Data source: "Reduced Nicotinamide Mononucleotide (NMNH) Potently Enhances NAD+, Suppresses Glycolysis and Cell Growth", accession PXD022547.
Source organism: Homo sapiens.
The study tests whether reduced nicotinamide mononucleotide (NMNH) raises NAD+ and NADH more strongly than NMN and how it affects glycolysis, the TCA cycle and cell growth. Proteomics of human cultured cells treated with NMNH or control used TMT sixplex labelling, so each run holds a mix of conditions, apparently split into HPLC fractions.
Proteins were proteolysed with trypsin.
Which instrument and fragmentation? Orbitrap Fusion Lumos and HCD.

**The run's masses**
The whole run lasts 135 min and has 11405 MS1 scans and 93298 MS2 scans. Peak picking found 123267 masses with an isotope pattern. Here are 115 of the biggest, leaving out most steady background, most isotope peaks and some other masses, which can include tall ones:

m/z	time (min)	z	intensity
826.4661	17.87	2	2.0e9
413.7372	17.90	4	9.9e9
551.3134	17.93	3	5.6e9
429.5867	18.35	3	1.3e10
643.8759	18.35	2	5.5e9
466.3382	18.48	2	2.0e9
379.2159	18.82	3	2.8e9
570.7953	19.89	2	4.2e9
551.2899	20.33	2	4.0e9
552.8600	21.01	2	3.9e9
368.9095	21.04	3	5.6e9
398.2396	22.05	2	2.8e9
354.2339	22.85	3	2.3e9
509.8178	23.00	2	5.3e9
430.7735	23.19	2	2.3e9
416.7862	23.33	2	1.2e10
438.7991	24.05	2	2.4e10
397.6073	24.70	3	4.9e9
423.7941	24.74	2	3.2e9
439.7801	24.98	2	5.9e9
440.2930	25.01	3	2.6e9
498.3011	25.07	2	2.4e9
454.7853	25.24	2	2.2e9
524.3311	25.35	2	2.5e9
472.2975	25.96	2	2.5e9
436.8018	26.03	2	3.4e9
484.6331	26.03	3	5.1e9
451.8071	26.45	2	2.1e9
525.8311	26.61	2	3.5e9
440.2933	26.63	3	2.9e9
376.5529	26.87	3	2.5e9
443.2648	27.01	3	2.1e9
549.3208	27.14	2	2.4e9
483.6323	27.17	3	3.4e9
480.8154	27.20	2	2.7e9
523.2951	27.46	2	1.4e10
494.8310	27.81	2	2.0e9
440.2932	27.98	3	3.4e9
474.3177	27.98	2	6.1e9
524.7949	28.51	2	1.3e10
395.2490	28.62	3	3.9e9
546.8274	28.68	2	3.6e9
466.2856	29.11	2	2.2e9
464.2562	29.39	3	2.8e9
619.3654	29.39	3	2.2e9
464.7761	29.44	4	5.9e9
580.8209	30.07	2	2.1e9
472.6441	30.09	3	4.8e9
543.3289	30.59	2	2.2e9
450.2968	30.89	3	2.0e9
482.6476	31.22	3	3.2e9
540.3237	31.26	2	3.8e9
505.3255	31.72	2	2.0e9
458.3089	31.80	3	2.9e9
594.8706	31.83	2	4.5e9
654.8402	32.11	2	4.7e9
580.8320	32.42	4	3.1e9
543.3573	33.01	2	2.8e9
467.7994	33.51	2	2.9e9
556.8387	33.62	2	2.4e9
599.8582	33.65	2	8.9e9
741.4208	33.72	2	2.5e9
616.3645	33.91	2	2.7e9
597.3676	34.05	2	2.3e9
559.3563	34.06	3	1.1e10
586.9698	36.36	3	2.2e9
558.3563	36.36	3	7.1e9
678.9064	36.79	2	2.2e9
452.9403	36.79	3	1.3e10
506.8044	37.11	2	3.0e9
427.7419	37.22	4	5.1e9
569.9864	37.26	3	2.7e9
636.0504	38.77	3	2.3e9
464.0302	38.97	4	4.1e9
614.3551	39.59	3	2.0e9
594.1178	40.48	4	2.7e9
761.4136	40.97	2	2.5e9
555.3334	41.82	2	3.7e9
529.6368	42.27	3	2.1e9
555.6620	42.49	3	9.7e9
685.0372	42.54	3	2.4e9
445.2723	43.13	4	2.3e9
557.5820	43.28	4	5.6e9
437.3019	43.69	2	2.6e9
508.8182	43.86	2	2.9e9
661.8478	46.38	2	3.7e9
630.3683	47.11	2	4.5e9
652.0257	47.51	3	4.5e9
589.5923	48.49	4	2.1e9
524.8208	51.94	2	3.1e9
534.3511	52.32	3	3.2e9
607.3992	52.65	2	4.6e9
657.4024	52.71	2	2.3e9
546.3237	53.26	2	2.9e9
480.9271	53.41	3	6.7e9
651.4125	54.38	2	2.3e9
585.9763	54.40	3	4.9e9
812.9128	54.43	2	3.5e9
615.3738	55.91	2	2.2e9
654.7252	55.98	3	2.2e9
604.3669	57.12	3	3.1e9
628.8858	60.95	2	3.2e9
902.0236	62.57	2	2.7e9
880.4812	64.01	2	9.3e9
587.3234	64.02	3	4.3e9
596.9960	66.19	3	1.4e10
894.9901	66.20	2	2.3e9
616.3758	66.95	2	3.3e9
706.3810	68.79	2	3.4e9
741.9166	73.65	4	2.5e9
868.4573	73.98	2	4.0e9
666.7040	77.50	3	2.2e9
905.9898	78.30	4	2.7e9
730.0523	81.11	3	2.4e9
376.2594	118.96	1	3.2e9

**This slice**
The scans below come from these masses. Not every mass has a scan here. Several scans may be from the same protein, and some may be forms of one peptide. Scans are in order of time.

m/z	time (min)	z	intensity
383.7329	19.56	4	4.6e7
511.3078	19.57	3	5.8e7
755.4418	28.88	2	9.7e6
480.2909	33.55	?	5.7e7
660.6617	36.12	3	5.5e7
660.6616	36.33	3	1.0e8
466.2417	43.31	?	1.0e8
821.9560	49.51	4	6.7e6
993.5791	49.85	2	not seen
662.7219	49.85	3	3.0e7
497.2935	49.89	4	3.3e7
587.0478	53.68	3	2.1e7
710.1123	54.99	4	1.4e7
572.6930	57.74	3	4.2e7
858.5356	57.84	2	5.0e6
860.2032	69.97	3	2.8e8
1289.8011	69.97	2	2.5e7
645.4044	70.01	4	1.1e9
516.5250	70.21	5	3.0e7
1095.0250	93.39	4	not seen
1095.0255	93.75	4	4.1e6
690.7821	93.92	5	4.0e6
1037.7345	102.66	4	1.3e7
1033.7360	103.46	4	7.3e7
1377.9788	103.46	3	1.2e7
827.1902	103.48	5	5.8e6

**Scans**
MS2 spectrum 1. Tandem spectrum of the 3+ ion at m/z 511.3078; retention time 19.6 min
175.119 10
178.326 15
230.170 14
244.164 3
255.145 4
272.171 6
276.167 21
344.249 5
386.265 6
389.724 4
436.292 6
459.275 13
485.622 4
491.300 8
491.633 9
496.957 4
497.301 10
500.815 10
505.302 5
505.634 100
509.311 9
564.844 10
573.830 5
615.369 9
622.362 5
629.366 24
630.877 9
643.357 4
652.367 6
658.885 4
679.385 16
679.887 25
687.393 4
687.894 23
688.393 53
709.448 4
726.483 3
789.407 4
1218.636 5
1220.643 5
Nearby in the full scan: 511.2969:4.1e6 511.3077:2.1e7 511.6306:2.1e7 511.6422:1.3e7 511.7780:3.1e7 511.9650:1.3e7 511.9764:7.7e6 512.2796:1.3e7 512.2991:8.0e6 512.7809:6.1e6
Call: [+229.1629]-REYQPK[+229.1629]PR
Confidence: 99%
Not ruled out: none close
Identified fragments: 175.119 [y1], 230.170 [intact tag], 255.145 [y2-NH3], 272.171 [y2], 386.265 [b1], 497.301 [b2-H2O], 505.302 [precursor-H2O 3+], 505.634 [precursor-NH3 3+], 509.311 [y6 2+], 573.830 [y7 2+], 622.362 [b6-NH3 2+], 630.877 [b6 2+], 709.448 [y4-NH3], 726.483 [y4], 789.407 [b4-NH3]

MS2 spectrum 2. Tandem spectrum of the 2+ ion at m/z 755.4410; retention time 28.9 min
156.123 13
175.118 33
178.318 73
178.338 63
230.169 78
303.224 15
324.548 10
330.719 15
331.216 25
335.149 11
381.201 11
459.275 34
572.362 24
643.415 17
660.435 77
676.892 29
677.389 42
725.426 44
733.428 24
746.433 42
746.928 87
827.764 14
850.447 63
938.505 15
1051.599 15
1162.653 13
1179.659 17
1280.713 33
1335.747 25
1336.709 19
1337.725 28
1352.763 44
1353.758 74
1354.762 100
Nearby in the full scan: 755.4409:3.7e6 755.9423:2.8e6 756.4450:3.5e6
Call: [+229.1629]-TQLYDK[+229.1629]QR
Confidence: 95%
Not ruled out: none close
Identified fragments: 175.118 [y1], 230.169 [intact tag], 303.224 [a1], 331.216 [b1], 459.275 [b2], 572.362 [b3], 643.415 [y3-NH3], 660.435 [y3], 746.433 [precursor-H2O 2+], 746.928 [precursor-NH3 2+], 850.447 [b5], 1051.599 [y6], 1179.659 [y7], 1335.747 [b7]

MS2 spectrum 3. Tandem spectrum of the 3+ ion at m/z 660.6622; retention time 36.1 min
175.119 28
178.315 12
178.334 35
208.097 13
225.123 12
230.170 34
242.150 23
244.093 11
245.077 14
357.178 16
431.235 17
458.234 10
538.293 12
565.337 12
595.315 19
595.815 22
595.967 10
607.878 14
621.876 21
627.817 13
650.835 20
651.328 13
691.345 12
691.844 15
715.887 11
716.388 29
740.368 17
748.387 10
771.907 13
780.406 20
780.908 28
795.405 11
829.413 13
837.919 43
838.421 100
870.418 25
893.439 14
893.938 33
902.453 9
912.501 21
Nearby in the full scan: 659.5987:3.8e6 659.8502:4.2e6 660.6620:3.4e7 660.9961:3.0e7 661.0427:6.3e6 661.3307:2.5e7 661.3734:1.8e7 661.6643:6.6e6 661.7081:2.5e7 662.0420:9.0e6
Call: LQDEIQNM[+15.9949]K[+229.1629]EEMAR
Confidence: 35%
Not ruled out: LQDEIQNMK[+229.1629]EEM[+15.9949]AR (25%)
Identified fragments for the leading candidate: 175.119 [y1], 225.123 [b2-NH3], 230.170 [intact tag], 242.150 [b2], 357.178 [b3], 691.345 [y9 2+], 691.844 [y9 2+ iso1]

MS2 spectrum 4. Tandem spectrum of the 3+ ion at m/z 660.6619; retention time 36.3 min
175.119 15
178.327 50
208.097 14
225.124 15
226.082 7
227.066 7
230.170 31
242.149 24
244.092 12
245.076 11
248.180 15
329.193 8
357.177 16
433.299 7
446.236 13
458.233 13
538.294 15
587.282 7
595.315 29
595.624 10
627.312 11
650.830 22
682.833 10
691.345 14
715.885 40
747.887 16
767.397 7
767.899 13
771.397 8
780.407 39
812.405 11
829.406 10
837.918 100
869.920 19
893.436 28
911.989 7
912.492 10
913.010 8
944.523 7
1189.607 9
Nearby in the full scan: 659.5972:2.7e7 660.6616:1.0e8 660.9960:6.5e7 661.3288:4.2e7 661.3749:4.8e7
Call: LQDEIQNM[+15.9949]K[+229.1629]EEMAR
Confidence: 55%
Not ruled out: LQDEIQNMK[+229.1629]EEM[+15.9949]AR (35%)
Identified fragments for the leading candidate: 175.119 [y1], 225.124 [b2-NH3], 230.170 [intact tag], 242.149 [b2], 357.177 [b3], 595.315 [y8-CH4SO 2+], 627.312 [y8 2+], 682.833 [y9-NH3 2+], 691.345 [y9 2+], 715.885 [y10-CH4SO 2+], 747.887 [y10 2+], 780.407 [y11-CH4SO 2+], 812.405 [y11 2+], 837.918 [y12-CH4SO 2+], 869.920 [y12 2+]

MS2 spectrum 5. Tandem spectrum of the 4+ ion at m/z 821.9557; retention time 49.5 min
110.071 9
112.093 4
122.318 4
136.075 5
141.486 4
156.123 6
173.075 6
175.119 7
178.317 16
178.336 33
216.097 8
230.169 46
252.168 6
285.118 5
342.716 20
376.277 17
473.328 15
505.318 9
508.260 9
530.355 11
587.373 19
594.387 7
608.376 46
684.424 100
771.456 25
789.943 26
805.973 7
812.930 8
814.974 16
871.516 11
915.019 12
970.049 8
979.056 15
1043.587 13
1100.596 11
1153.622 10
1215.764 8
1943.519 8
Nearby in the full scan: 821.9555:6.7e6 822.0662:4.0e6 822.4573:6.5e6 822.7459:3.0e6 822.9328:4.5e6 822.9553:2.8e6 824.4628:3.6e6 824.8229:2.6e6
Call: [+229.1629]-SVSNLQK[+229.1629]PTQSISQENTNSVPGGPK[+229.1629]
Confidence: 99%
Not ruled out: none close
Identified fragments: 216.097 [int QS], 230.169 [intact tag], 342.716 [y5 2+], 376.277 [y1], 473.328 [y2], 530.355 [y3], 587.373 [y4], 608.376 [b7 2+], 684.424 [y5], 771.456 [b10 2+], 805.973 [b11-H2O 2+], 814.974 [b11 2+], 871.516 [b12 2+], 915.019 [b13 2+], 970.049 [b14-H2O 2+], 979.056 [b14 2+], 1043.587 [b15 2+], 1100.596 [b16 2+], 1215.764 [b7]

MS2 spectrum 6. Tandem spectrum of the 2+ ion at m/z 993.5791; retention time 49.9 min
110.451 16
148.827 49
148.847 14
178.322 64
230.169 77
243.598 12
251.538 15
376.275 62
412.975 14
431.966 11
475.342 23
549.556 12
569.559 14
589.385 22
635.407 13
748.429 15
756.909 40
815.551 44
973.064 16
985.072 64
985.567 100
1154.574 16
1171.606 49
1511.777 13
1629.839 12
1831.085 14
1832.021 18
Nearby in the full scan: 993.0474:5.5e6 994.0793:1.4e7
Call: [+229.1629]-HLREYQDLLNVK[+229.1629]
Confidence: 90%
Not ruled out: none close
Identified fragments: 230.169 [intact tag], 376.275 [y1], 475.342 [y2], 589.385 [y3], 748.429 [b4-NH3], 815.551 [y5], 985.072 [precursor-NH3 2+], 985.567 [precursor-NH3 2+ iso1], 1154.574 [b7-NH3], 1171.606 [b7]

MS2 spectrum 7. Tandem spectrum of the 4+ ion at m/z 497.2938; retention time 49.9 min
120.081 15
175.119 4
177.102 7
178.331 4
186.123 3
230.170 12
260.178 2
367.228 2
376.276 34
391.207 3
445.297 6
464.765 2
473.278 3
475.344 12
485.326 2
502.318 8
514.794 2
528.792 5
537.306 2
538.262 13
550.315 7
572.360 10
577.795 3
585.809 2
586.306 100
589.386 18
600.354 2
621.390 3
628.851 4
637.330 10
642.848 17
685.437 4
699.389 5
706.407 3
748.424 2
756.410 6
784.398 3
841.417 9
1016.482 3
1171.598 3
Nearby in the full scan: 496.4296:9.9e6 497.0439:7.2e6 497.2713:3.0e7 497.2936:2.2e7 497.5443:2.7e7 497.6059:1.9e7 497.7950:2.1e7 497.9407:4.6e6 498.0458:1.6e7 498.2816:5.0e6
Same neutral mass as scan 6, at another charge and at about the same time. Shared peaks include scan 6's b7, y1, y2 and y3.
Call: [+229.1629]-HLREYQDLLNVK[+229.1629]
Confidence: 99%
Not ruled out: none close
Identified fragments: 230.170 [intact tag], 367.228 [b1], 376.276 [y1], 391.207 [b7 3+], 464.765 [b5 2+], 475.344 [y2], 528.792 [b6 2+], 572.360 [y3-NH3], 577.795 [b7-NH3 2+], 586.306 [b7 2+], 589.386 [y3], 642.848 [b8 2+], 685.437 [y4-NH3], 699.389 [b9 2+], 748.424 [b4-NH3], 756.410 [b10 2+], 1171.598 [b7]

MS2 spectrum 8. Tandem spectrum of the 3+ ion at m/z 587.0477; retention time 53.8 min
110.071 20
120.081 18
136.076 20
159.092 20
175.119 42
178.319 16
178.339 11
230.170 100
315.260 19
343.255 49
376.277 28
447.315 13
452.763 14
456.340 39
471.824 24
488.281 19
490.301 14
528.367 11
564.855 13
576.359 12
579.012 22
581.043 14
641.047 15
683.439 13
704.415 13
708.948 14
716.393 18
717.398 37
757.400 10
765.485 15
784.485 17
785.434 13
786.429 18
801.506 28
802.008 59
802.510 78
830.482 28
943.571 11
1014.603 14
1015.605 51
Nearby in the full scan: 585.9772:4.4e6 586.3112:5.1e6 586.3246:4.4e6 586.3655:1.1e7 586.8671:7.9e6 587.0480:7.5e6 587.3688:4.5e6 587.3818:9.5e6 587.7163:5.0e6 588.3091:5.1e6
Call: [+229.1629]-LLK[+229.1629]EIQEAK[+229.1629]
Confidence: 99%
Not ruled out: none close
Identified fragments: 230.170 [intact tag], 315.260 [a1], 343.255 [b1], 376.277 [y1], 447.315 [y2], 456.340 [b2], 471.824 [b4 2+], 528.367 [b5 2+], 576.359 [y3], 581.043 [precursor-H2O 3+], 704.415 [y4], 708.948 [y8 2+]

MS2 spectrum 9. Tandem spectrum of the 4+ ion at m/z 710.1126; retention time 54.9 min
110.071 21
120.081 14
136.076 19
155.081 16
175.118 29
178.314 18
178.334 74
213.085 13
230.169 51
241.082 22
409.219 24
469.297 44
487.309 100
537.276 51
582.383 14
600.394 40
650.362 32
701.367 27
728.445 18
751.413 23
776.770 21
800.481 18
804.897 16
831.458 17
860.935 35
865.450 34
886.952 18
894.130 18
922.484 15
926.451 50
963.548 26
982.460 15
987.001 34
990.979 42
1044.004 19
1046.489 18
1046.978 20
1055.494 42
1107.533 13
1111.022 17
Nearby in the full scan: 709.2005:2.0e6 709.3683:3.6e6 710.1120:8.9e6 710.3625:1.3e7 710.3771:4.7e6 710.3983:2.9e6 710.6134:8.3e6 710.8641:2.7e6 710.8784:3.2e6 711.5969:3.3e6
Call: EK[+229.1629]LQEEMLQREEAENTLQSFR
Confidence: 99%
Not ruled out: none close
Identified fragments: 120.081 [immonium F], 175.118 [y1], 230.169 [intact tag], 409.219 [y3], 469.297 [b2-H2O], 487.309 [b2], 537.276 [y4], 582.383 [b3-H2O], 600.394 [b3], 650.362 [y5], 728.445 [b4], 751.413 [y6], 860.935 [y14 2+], 865.450 [y7], 886.952 [b12 2+], 922.484 [b13 2+], 926.451 [y15 2+], 982.460 [y16-NH3 2+], 987.001 [b14 2+], 990.979 [y16 2+], 1044.004 [b15 2+], 1046.489 [y17-H2O 2+], 1046.978 [y17-NH3 2+], 1055.494 [y17 2+], 1111.022 [y18-NH3 2+]

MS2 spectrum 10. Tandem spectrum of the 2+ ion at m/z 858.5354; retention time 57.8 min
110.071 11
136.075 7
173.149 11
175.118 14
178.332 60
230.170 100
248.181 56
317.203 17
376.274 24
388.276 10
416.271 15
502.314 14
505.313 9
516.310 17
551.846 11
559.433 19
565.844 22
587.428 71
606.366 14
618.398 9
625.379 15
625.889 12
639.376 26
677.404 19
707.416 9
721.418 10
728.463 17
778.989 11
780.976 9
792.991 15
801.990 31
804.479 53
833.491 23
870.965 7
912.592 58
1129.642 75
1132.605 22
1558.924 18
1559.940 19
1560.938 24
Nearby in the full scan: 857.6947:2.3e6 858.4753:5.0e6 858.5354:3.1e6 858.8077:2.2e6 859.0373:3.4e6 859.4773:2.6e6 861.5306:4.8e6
Call: [+229.1629]-K[+229.1629]PIDWK[+229.1629]EL
Confidence: 95%
Not ruled out: none close
Identified fragments: 230.170 [intact tag], 559.433 [a1], 587.428 [b1], 618.398 [y3], 728.463 [b6 2+], 792.991 [b7 2+], 804.479 [y4], 912.592 [b4], 1129.642 [y7]

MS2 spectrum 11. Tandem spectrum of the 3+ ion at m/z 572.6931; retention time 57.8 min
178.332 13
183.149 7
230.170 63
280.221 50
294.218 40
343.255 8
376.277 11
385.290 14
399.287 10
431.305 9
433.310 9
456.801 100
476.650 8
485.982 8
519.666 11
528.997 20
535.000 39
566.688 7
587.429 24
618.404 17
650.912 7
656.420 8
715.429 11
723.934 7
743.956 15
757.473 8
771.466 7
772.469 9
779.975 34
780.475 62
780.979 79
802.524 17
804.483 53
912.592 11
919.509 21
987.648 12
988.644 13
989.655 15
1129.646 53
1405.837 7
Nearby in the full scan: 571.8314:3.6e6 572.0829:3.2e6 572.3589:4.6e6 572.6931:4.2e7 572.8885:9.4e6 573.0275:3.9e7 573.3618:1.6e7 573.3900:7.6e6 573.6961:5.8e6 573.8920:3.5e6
Same neutral mass as scan 10, in a different charge state and at about the same time. The peaks in common include scan 10's b1, b4, y3, y4 and y7.
Call: [+229.1629]-K[+229.1629]PIDWK[+229.1629]EL
Confidence: 99%
Not ruled out: none close
Identified fragments: 230.170 [intact tag], 294.218 [b1 2+], 399.287 [b3 2+], 456.801 [b4 2+], 566.688 [precursor-H2O 3+], 587.429 [b1], 618.404 [y3], 804.483 [y4], 912.592 [b4], 919.509 [y5], 1129.646 [y7]

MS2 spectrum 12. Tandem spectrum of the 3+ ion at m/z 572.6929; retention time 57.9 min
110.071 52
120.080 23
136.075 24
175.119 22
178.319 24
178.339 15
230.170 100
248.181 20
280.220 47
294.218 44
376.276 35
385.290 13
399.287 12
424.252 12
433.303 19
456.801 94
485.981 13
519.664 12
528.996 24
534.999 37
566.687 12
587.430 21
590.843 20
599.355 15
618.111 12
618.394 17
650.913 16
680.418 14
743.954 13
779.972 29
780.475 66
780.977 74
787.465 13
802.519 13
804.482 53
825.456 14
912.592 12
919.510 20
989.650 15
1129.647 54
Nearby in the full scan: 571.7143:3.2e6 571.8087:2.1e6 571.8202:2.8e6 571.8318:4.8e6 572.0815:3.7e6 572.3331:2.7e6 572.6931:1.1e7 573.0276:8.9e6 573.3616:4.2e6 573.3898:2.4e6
The same precursor as scan 11 and at about the same time. Shared peaks include scan 11's b1, b1 2+, b3 2+, b4, b4 2+, y4, y5 and y7.
Call: [+229.1629]-K[+229.1629]PIDWK[+229.1629]EL
Confidence: 99%
Not ruled out: none close
Identified fragments: 230.170 [intact tag], 294.218 [b1 2+], 399.287 [b3 2+], 456.801 [b4 2+], 566.687 [precursor-H2O 3+], 587.430 [b1], 804.482 [y4], 912.592 [b4], 919.510 [y5], 1129.647 [y7]

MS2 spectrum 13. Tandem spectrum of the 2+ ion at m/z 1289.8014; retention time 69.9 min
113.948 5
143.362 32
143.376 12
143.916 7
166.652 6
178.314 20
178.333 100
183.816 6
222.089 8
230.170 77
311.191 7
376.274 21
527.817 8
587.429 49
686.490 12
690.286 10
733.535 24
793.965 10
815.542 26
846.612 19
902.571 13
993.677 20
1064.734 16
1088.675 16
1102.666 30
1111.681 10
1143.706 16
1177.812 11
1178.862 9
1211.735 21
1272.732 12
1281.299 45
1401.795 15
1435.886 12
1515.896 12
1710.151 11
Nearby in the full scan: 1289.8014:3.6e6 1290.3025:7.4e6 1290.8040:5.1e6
Call: [+229.1629]-K[+229.1629]VESLQEEIAFLK[+229.1629]K[+229.1629]
Confidence: 99%
Not ruled out: none close
Identified fragments: 230.170 [intact tag], 376.274 [y1], 587.429 [b1], 686.490 [b2], 733.535 [y2], 815.542 [b3], 846.612 [y3], 902.571 [b4], 993.677 [y4], 1064.734 [y5], 1143.706 [b6], 1177.812 [y6], 1272.732 [b7], 1281.299 [precursor-NH3 2+], 1401.795 [b8], 1435.886 [y8]

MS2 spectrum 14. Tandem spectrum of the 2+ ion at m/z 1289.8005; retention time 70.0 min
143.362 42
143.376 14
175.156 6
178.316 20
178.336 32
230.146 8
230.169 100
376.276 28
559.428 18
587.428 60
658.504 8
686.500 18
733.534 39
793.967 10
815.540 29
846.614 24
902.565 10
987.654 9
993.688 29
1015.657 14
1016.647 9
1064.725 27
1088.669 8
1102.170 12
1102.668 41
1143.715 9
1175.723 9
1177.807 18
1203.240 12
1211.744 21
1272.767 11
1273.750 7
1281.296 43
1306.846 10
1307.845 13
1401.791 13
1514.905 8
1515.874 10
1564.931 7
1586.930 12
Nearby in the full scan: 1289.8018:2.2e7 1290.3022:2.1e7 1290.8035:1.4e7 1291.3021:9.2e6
The same precursor as scan 13 and at about the same time. Recurring here: that scan's b6, b8, y1, y2, y3, y4, y5 and y6.
Call: [+229.1629]-K[+229.1629]VESLQEEIAFLK[+229.1629]K[+229.1629]
Confidence: 99%
Not ruled out: none close
Identified fragments: 230.169 [intact tag], 376.276 [y1], 559.428 [a1], 587.428 [b1], 658.504 [a2], 686.500 [b2], 733.534 [y2], 815.540 [b3], 846.614 [y3], 902.565 [b4], 993.688 [y4], 1015.657 [b5], 1064.725 [y5], 1102.170 [b13 2+], 1143.715 [b6], 1177.807 [y6], 1272.767 [b7], 1281.296 [precursor-NH3 2+], 1306.846 [y7], 1307.845 [y7 iso1], 1401.791 [b8]

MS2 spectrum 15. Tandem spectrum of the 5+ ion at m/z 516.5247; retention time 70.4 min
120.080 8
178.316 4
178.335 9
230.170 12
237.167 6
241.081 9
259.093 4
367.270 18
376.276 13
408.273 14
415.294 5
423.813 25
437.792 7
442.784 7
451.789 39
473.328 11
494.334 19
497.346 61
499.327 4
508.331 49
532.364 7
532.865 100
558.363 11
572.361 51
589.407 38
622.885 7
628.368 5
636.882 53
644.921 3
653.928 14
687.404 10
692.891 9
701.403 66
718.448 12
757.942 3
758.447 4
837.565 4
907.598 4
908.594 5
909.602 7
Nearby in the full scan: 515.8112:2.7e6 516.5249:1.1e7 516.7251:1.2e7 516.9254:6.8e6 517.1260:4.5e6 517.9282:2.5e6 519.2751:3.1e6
Call: [+229.1629]-K[+229.1629]VESLQEEIAFLK[+229.1629]K[+229.1629]
Confidence: 99%
Not ruled out: none close
Identified fragments: 120.080 [immonium F], 230.170 [intact tag], 241.081 [int EE-H2O], 259.093 [int EE], 367.270 [y2 2+], 376.276 [y1], 408.273 [b3 2+], 415.294 [y3-NH3 2+], 423.813 [y3 2+], 442.784 [b4-H2O 2+], 451.789 [b4 2+], 497.346 [y4 2+], 499.327 [b5-H2O 2+], 508.331 [b5 2+], 532.865 [y5 2+], 572.361 [b6 2+], 589.407 [y6 2+], 628.368 [b7-NH3 2+], 636.882 [b7 2+], 644.921 [y7-H2O 2+], 653.928 [y7 2+], 692.891 [b8-NH3 2+], 701.403 [b8 2+], 718.448 [y8 2+], 757.942 [b9 2+], 758.447 [b9 2+ iso1]

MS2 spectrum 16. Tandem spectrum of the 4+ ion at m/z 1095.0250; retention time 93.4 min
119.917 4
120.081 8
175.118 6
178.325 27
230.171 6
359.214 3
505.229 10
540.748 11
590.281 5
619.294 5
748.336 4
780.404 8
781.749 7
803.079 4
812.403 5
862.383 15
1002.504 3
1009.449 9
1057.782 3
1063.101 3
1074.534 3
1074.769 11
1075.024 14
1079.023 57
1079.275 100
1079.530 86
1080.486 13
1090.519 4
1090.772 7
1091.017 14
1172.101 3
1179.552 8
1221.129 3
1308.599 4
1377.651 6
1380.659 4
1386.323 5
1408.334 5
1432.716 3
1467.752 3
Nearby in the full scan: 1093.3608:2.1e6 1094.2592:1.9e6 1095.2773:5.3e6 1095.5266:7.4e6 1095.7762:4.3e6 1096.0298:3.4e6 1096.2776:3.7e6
Call: [+229.1629]-EMEENFAVEAANYQDTIGRLQDEIQNMK[+229.1629]EEM[+15.9949]AR
Confidence: 45%
Not ruled out: [+229.1629]-EMEENFAVEAANYQDTIGRLQDEIQNM[+15.9949]K[+229.1629]EEMAR (45%)
Identified fragments for the leading candidate: 120.081 [immonium F], 175.118 [y1], 230.171 [intact tag], 359.214 [b1], 619.294 [b3], 748.336 [b4], 780.404 [y11-CH4SO 2+], 803.079 [y18 3+], 812.403 [y11 2+], 862.383 [b5], 1009.449 [b6], 1079.023 [precursor-CH4SO 4+], 1079.275 [precursor-CH4SO 4+ iso1], 1079.530 [precursor-CH4SO 4+ iso2], 1080.486 [b7], 1090.519 [precursor-H2O 4+], 1090.772 [precursor-NH3 4+], 1091.017 [precursor-NH3 4+ iso1], 1179.552 [b8], 1308.599 [b9], 1377.651 [b22 2+]

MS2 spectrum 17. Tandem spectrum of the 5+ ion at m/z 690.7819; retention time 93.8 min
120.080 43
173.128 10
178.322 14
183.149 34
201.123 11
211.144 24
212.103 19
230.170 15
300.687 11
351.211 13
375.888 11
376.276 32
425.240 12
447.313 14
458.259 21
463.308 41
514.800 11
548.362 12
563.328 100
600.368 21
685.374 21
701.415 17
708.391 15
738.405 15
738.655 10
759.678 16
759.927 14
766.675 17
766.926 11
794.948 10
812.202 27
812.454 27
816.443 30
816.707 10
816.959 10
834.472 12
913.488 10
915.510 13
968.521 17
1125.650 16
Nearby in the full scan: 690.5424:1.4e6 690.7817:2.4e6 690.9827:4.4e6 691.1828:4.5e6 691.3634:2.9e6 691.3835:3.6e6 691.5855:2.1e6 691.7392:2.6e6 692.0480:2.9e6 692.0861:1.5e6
Call: ISLPLPNFSSLNLRETNLDSLPLVDTHSK[+229.1629]
Confidence: 90%
Not ruled out: none close
Identified fragments: 120.080 [immonium F], 173.128 [a2], 183.149 [int LP-CO], 201.123 [b2], 211.144 [int LP], 212.103 [int PN], 230.170 [intact tag], 300.687 [y3 2+], 351.211 [y4 2+], 375.888 [y8 3+], 376.276 [y1], 425.240 [int PLVD], 458.259 [y6 2+], 463.308 [y2], 514.800 [y7 2+], 563.328 [y8 2+], 600.368 [y3], 685.374 [y16 3+], 701.415 [y4], 816.443 [y5], 915.510 [y6], 1125.650 [y8]

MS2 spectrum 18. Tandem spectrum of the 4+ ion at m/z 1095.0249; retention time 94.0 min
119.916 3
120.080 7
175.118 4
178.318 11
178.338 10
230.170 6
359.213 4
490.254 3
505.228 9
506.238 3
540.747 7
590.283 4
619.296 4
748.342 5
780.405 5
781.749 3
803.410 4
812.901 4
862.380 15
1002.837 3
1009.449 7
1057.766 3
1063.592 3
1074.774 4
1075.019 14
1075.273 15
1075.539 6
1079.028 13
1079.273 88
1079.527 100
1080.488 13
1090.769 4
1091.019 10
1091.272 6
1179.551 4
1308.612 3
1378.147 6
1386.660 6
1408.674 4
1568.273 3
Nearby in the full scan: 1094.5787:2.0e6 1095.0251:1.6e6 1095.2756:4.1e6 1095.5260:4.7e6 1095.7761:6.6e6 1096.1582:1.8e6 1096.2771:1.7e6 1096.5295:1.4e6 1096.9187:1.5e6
Call: [+229.1629]-EMEENFAVEAANYQDTIGRLQDEIQNM[+15.9949]K[+229.1629]EEMAR
Confidence: 80%
Not ruled out: [+229.1629]-EMEENFAVEAANYQDTIGRLQDEIQNMK[+229.1629]EEM[+15.9949]AR (5%)
Identified fragments for the leading candidate: 120.080 [immonium F], 175.118 [y1], 230.170 [intact tag], 359.213 [b1], 490.254 [b2], 506.238 [y4], 619.296 [b3], 748.342 [b4], 803.410 [y11-H2O 2+], 862.380 [b5], 1009.449 [b6], 1079.028 [precursor-CH4SO 4+], 1080.488 [b7], 1090.769 [precursor-NH3 4+], 1091.019 [precursor-NH3 4+ iso1], 1091.272 [precursor-NH3 4+ iso2], 1179.551 [b8], 1308.612 [b9]

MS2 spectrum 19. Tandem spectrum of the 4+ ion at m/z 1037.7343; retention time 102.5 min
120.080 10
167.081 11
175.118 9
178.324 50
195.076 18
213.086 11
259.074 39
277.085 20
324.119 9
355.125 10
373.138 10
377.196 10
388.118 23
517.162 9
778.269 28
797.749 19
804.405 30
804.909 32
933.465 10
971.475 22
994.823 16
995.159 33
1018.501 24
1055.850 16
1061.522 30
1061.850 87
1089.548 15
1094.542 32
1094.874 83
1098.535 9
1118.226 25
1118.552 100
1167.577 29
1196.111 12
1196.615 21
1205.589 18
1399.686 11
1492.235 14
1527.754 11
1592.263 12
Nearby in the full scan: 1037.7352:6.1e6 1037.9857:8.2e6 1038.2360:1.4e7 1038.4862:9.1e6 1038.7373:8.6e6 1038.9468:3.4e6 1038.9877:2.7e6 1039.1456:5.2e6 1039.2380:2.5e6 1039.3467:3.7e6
Call: EM[+15.9949]EENFAVEAANYQDTIGRLQDEIQNMK[+229.1629]EEMAR
Confidence: 90%
Not ruled out: none close
Identified fragments: 120.080 [immonium F], 175.118 [y1], 213.086 [b2-CH4SO], 259.074 [b2-H2O], 277.085 [b2], 355.125 [int EEN-H2O], 373.138 [int EEN], 377.196 [y3], 388.118 [b3-H2O], 517.162 [b4-H2O], 778.269 [b6-H2O], 797.749 [y18 3+], 804.405 [y11 2+], 804.909 [y11 2+ iso1], 994.823 [y23 3+], 995.159 [y23 3+ iso1], 1018.501 [y24 3+], 1061.522 [y25 3+], 1061.850 [y25 3+ iso1], 1094.542 [y26 3+], 1094.874 [y26 3+ iso1], 1118.226 [y27 3+], 1196.111 [y18 2+], 1196.615 [y18 2+ iso1]

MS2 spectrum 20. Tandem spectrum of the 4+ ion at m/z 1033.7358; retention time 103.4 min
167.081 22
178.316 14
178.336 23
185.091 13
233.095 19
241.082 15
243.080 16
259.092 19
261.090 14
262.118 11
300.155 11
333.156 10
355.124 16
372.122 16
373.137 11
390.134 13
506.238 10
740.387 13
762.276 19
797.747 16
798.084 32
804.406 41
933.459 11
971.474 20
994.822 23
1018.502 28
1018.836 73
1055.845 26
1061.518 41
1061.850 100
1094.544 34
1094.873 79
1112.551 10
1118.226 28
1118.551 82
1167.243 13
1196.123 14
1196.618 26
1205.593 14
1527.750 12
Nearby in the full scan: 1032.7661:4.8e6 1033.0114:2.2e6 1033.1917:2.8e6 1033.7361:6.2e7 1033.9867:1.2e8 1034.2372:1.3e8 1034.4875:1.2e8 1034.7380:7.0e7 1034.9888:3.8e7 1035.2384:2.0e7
Relative to scan 19, this peptide measures about 15.99 Da lighter. Recurring here: that scan's y11 2+, y18 2+, y18 3+, y23 3+, y24 3+, y25 3+, y26 3+ and y27 3+. Shifted by that mass: scan 19's b2 to 261.090.
Call: EMEENFAVEAANYQDTIGRLQDEIQNMK[+229.1629]EEMAR
Confidence: 90%
Not ruled out: none close
Identified fragments: 233.095 [a2], 243.080 [b2-H2O], 261.090 [b2], 300.155 [int AVE], 333.156 [int NFA], 355.124 [int EEN-H2O], 372.122 [b3-H2O], 373.137 [int EEN], 390.134 [b3], 506.238 [y4], 762.276 [b6-H2O], 797.747 [y18 3+], 798.084 [y18 3+ iso1], 804.406 [y11 2+], 994.822 [y23 3+], 1018.502 [y24 3+], 1018.836 [y24 3+ iso1], 1061.518 [y25 3+], 1061.850 [y25 3+ iso1], 1094.544 [y26 3+], 1094.873 [y26 3+ iso1], 1118.226 [y27 3+], 1118.551 [y27 3+ iso1], 1167.243 [y28 3+], 1196.123 [y18 2+], 1196.618 [y18 2+ iso1]

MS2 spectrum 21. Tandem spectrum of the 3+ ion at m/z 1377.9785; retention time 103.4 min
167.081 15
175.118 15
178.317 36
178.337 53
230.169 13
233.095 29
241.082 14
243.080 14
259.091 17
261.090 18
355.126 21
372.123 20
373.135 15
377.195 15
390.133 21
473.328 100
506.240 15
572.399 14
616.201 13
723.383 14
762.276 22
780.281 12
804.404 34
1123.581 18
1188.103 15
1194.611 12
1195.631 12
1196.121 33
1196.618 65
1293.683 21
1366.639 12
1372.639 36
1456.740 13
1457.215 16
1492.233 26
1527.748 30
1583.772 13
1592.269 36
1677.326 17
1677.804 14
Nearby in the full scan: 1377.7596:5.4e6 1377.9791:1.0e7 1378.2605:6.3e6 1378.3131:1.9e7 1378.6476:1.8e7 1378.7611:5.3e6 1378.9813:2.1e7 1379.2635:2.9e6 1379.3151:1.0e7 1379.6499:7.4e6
Same neutral mass as scan 20, in a different charge state and at about the same time. Shared peaks include scan 20's b2, b3, y4, y11 2+ and y18 2+.
Call: EMEENFAVEAANYQDTIGRLQDEIQNMK[+229.1629]EEMAR
Confidence: 90%
Not ruled out: none close
Identified fragments: 175.118 [y1], 230.169 [intact tag], 233.095 [a2], 243.080 [b2-H2O], 261.090 [b2], 355.126 [int EEN-H2O], 372.123 [b3-H2O], 373.135 [int EEN], 377.195 [y3], 390.133 [b3], 506.240 [y4], 616.201 [b5-NH3], 762.276 [b6-H2O], 780.281 [b6], 804.404 [y11 2+], 1123.581 [y7], 1196.121 [y18 2+], 1196.618 [y18 2+ iso1]

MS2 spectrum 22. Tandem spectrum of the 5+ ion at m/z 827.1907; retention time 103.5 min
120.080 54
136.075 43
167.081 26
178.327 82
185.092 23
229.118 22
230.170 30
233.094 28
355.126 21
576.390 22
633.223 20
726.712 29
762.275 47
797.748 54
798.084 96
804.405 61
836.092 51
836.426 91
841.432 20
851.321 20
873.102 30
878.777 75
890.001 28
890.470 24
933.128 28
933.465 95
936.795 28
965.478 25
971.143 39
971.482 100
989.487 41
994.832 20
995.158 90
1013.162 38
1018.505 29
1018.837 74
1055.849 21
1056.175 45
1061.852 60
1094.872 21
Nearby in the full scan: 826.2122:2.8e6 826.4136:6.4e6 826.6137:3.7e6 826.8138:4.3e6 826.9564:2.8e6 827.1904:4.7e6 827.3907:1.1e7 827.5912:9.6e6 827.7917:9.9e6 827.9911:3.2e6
The same neutral mass as scan 20, at another charge and at about the same time. Shared peaks include scan 20's y11 2+, y18 3+, y23 3+ and y24 3+.
Call: EMEENFAVEAANYQDTIGRLQDEIQNMK[+229.1629]EEMAR
Confidence: 90%
Not ruled out: none close
Identified fragments: 120.080 [immonium F], 136.075 [immonium Y], 230.170 [intact tag], 233.094 [a2], 633.223 [b5], 762.275 [b6-H2O], 797.748 [y18 3+], 798.084 [y18 3+ iso1], 804.405 [y11 2+], 836.092 [y19 3+], 836.426 [y19 3+ iso1], 851.321 [b7], 878.777 [y20 3+], 933.128 [y21 3+], 971.143 [y22 3+], 971.482 [y22 3+ iso1], 994.832 [y23 3+], 1018.505 [y24 3+], 1018.837 [y24 3+ iso1]

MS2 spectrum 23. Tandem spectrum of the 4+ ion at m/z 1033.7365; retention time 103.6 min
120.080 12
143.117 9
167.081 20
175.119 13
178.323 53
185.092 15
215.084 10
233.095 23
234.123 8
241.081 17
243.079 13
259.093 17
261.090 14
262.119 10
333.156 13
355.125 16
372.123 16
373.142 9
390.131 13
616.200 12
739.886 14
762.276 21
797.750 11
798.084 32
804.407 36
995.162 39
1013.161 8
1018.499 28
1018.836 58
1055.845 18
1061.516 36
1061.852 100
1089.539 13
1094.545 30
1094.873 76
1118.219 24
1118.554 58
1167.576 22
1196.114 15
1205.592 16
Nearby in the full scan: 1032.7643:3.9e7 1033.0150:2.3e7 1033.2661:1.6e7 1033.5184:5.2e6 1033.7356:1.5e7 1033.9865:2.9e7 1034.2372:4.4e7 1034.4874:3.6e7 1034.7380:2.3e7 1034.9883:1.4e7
Same neutral mass as scan 22, at another charge and at about the same time. The peaks in common include scan 22's y11 2+, y18 3+ and y24 3+.
Call: EMEENFAVEAANYQDTIGRLQDEIQNMK[+229.1629]EEMAR
Confidence: 90%
Not ruled out: none close
Identified fragments: 120.080 [immonium F], 175.119 [y1], 233.095 [a2], 243.079 [b2-H2O], 261.090 [b2], 333.156 [int NFA], 372.123 [b3-H2O], 390.131 [b3], 739.886 [y10 2+], 762.276 [b6-H2O], 797.750 [y18 3+], 804.407 [y11 2+], 1018.499 [y24 3+], 1018.836 [y24 3+ iso1], 1061.516 [y25 3+], 1061.852 [y25 3+ iso1], 1094.545 [y26 3+], 1094.873 [y26 3+ iso1], 1118.219 [y27 3+], 1118.554 [y27 3+ iso1], 1196.114 [y18 2+]

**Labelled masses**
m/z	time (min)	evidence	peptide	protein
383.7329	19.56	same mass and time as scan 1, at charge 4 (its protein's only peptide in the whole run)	[+229.1629]-REYQPK[+229.1629]PR	SH3GL2 (rests on one peptide)
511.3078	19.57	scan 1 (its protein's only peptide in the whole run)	[+229.1629]-REYQPK[+229.1629]PR	SH3GL2 (rests on one peptide)
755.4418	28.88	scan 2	[+229.1629]-TQLYDK[+229.1629]QR	TMED9
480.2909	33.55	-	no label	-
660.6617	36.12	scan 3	LQDEIQNM[+15.9949]K[+229.1629]EEMAR (only a guess)	VIM, if the peptide is right
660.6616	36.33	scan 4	LQDEIQNM[+15.9949]K[+229.1629]EEMAR (site uncertain)	VIM
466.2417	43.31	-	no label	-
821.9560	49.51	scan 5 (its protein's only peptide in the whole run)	[+229.1629]-SVSNLQK[+229.1629]PTQSISQENTNSVPGGPK[+229.1629]	PRRC2B (rests on one peptide)
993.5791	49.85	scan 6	[+229.1629]-HLREYQDLLNVK[+229.1629]	VIM (or a close relative)
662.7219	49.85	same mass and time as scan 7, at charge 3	[+229.1629]-HLREYQDLLNVK[+229.1629]	VIM (or a close relative)
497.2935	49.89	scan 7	[+229.1629]-HLREYQDLLNVK[+229.1629]	VIM (or a close relative)
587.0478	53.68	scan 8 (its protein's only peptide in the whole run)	[+229.1629]-LLK[+229.1629]EIQEAK[+229.1629]	ARHGEF12 (rests on one peptide)
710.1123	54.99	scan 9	EK[+229.1629]LQEEMLQREEAENTLQSFR	VIM
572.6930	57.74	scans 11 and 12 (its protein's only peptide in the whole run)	[+229.1629]-K[+229.1629]PIDWK[+229.1629]EL	UNG (rests on one peptide)
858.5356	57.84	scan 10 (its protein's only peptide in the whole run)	[+229.1629]-K[+229.1629]PIDWK[+229.1629]EL	UNG (rests on one peptide)
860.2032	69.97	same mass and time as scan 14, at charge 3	[+229.1629]-K[+229.1629]VESLQEEIAFLK[+229.1629]K[+229.1629]	VIM
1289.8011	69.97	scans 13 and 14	[+229.1629]-K[+229.1629]VESLQEEIAFLK[+229.1629]K[+229.1629]	VIM
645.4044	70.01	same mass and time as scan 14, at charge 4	[+229.1629]-K[+229.1629]VESLQEEIAFLK[+229.1629]K[+229.1629]	VIM
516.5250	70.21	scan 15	[+229.1629]-K[+229.1629]VESLQEEIAFLK[+229.1629]K[+229.1629]	VIM
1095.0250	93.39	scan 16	[+229.1629]-EMEENFAVEAANYQDTIGRLQDEIQNMK[+229.1629]EEM[+15.9949]AR (site uncertain)	VIM
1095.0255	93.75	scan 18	[+229.1629]-EMEENFAVEAANYQDTIGRLQDEIQNM[+15.9949]K[+229.1629]EEMAR (site uncertain)	VIM
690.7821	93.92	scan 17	ISLPLPNFSSLNLRETNLDSLPLVDTHSK[+229.1629]	VIM
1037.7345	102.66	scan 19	EM[+15.9949]EENFAVEAANYQDTIGRLQDEIQNMK[+229.1629]EEMAR	VIM
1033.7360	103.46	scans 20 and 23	EMEENFAVEAANYQDTIGRLQDEIQNMK[+229.1629]EEMAR	VIM
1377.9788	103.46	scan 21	EMEENFAVEAANYQDTIGRLQDEIQNMK[+229.1629]EEMAR	VIM
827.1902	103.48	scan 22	EMEENFAVEAANYQDTIGRLQDEIQNMK[+229.1629]EEMAR	VIM

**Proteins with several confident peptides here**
- Scans 4, 6, 7, 9, 13, 14, 15, 16, 17, 18, 19, 20, 21, 22 and 23: 6 peptides of Vimentin (VIM, P08670). These scans cover residues 187-207, 223-236, 346-390 and 411-439 of its 466 residues. 1 of the peptides could also come from a close relative. Scan 3 may belong here too.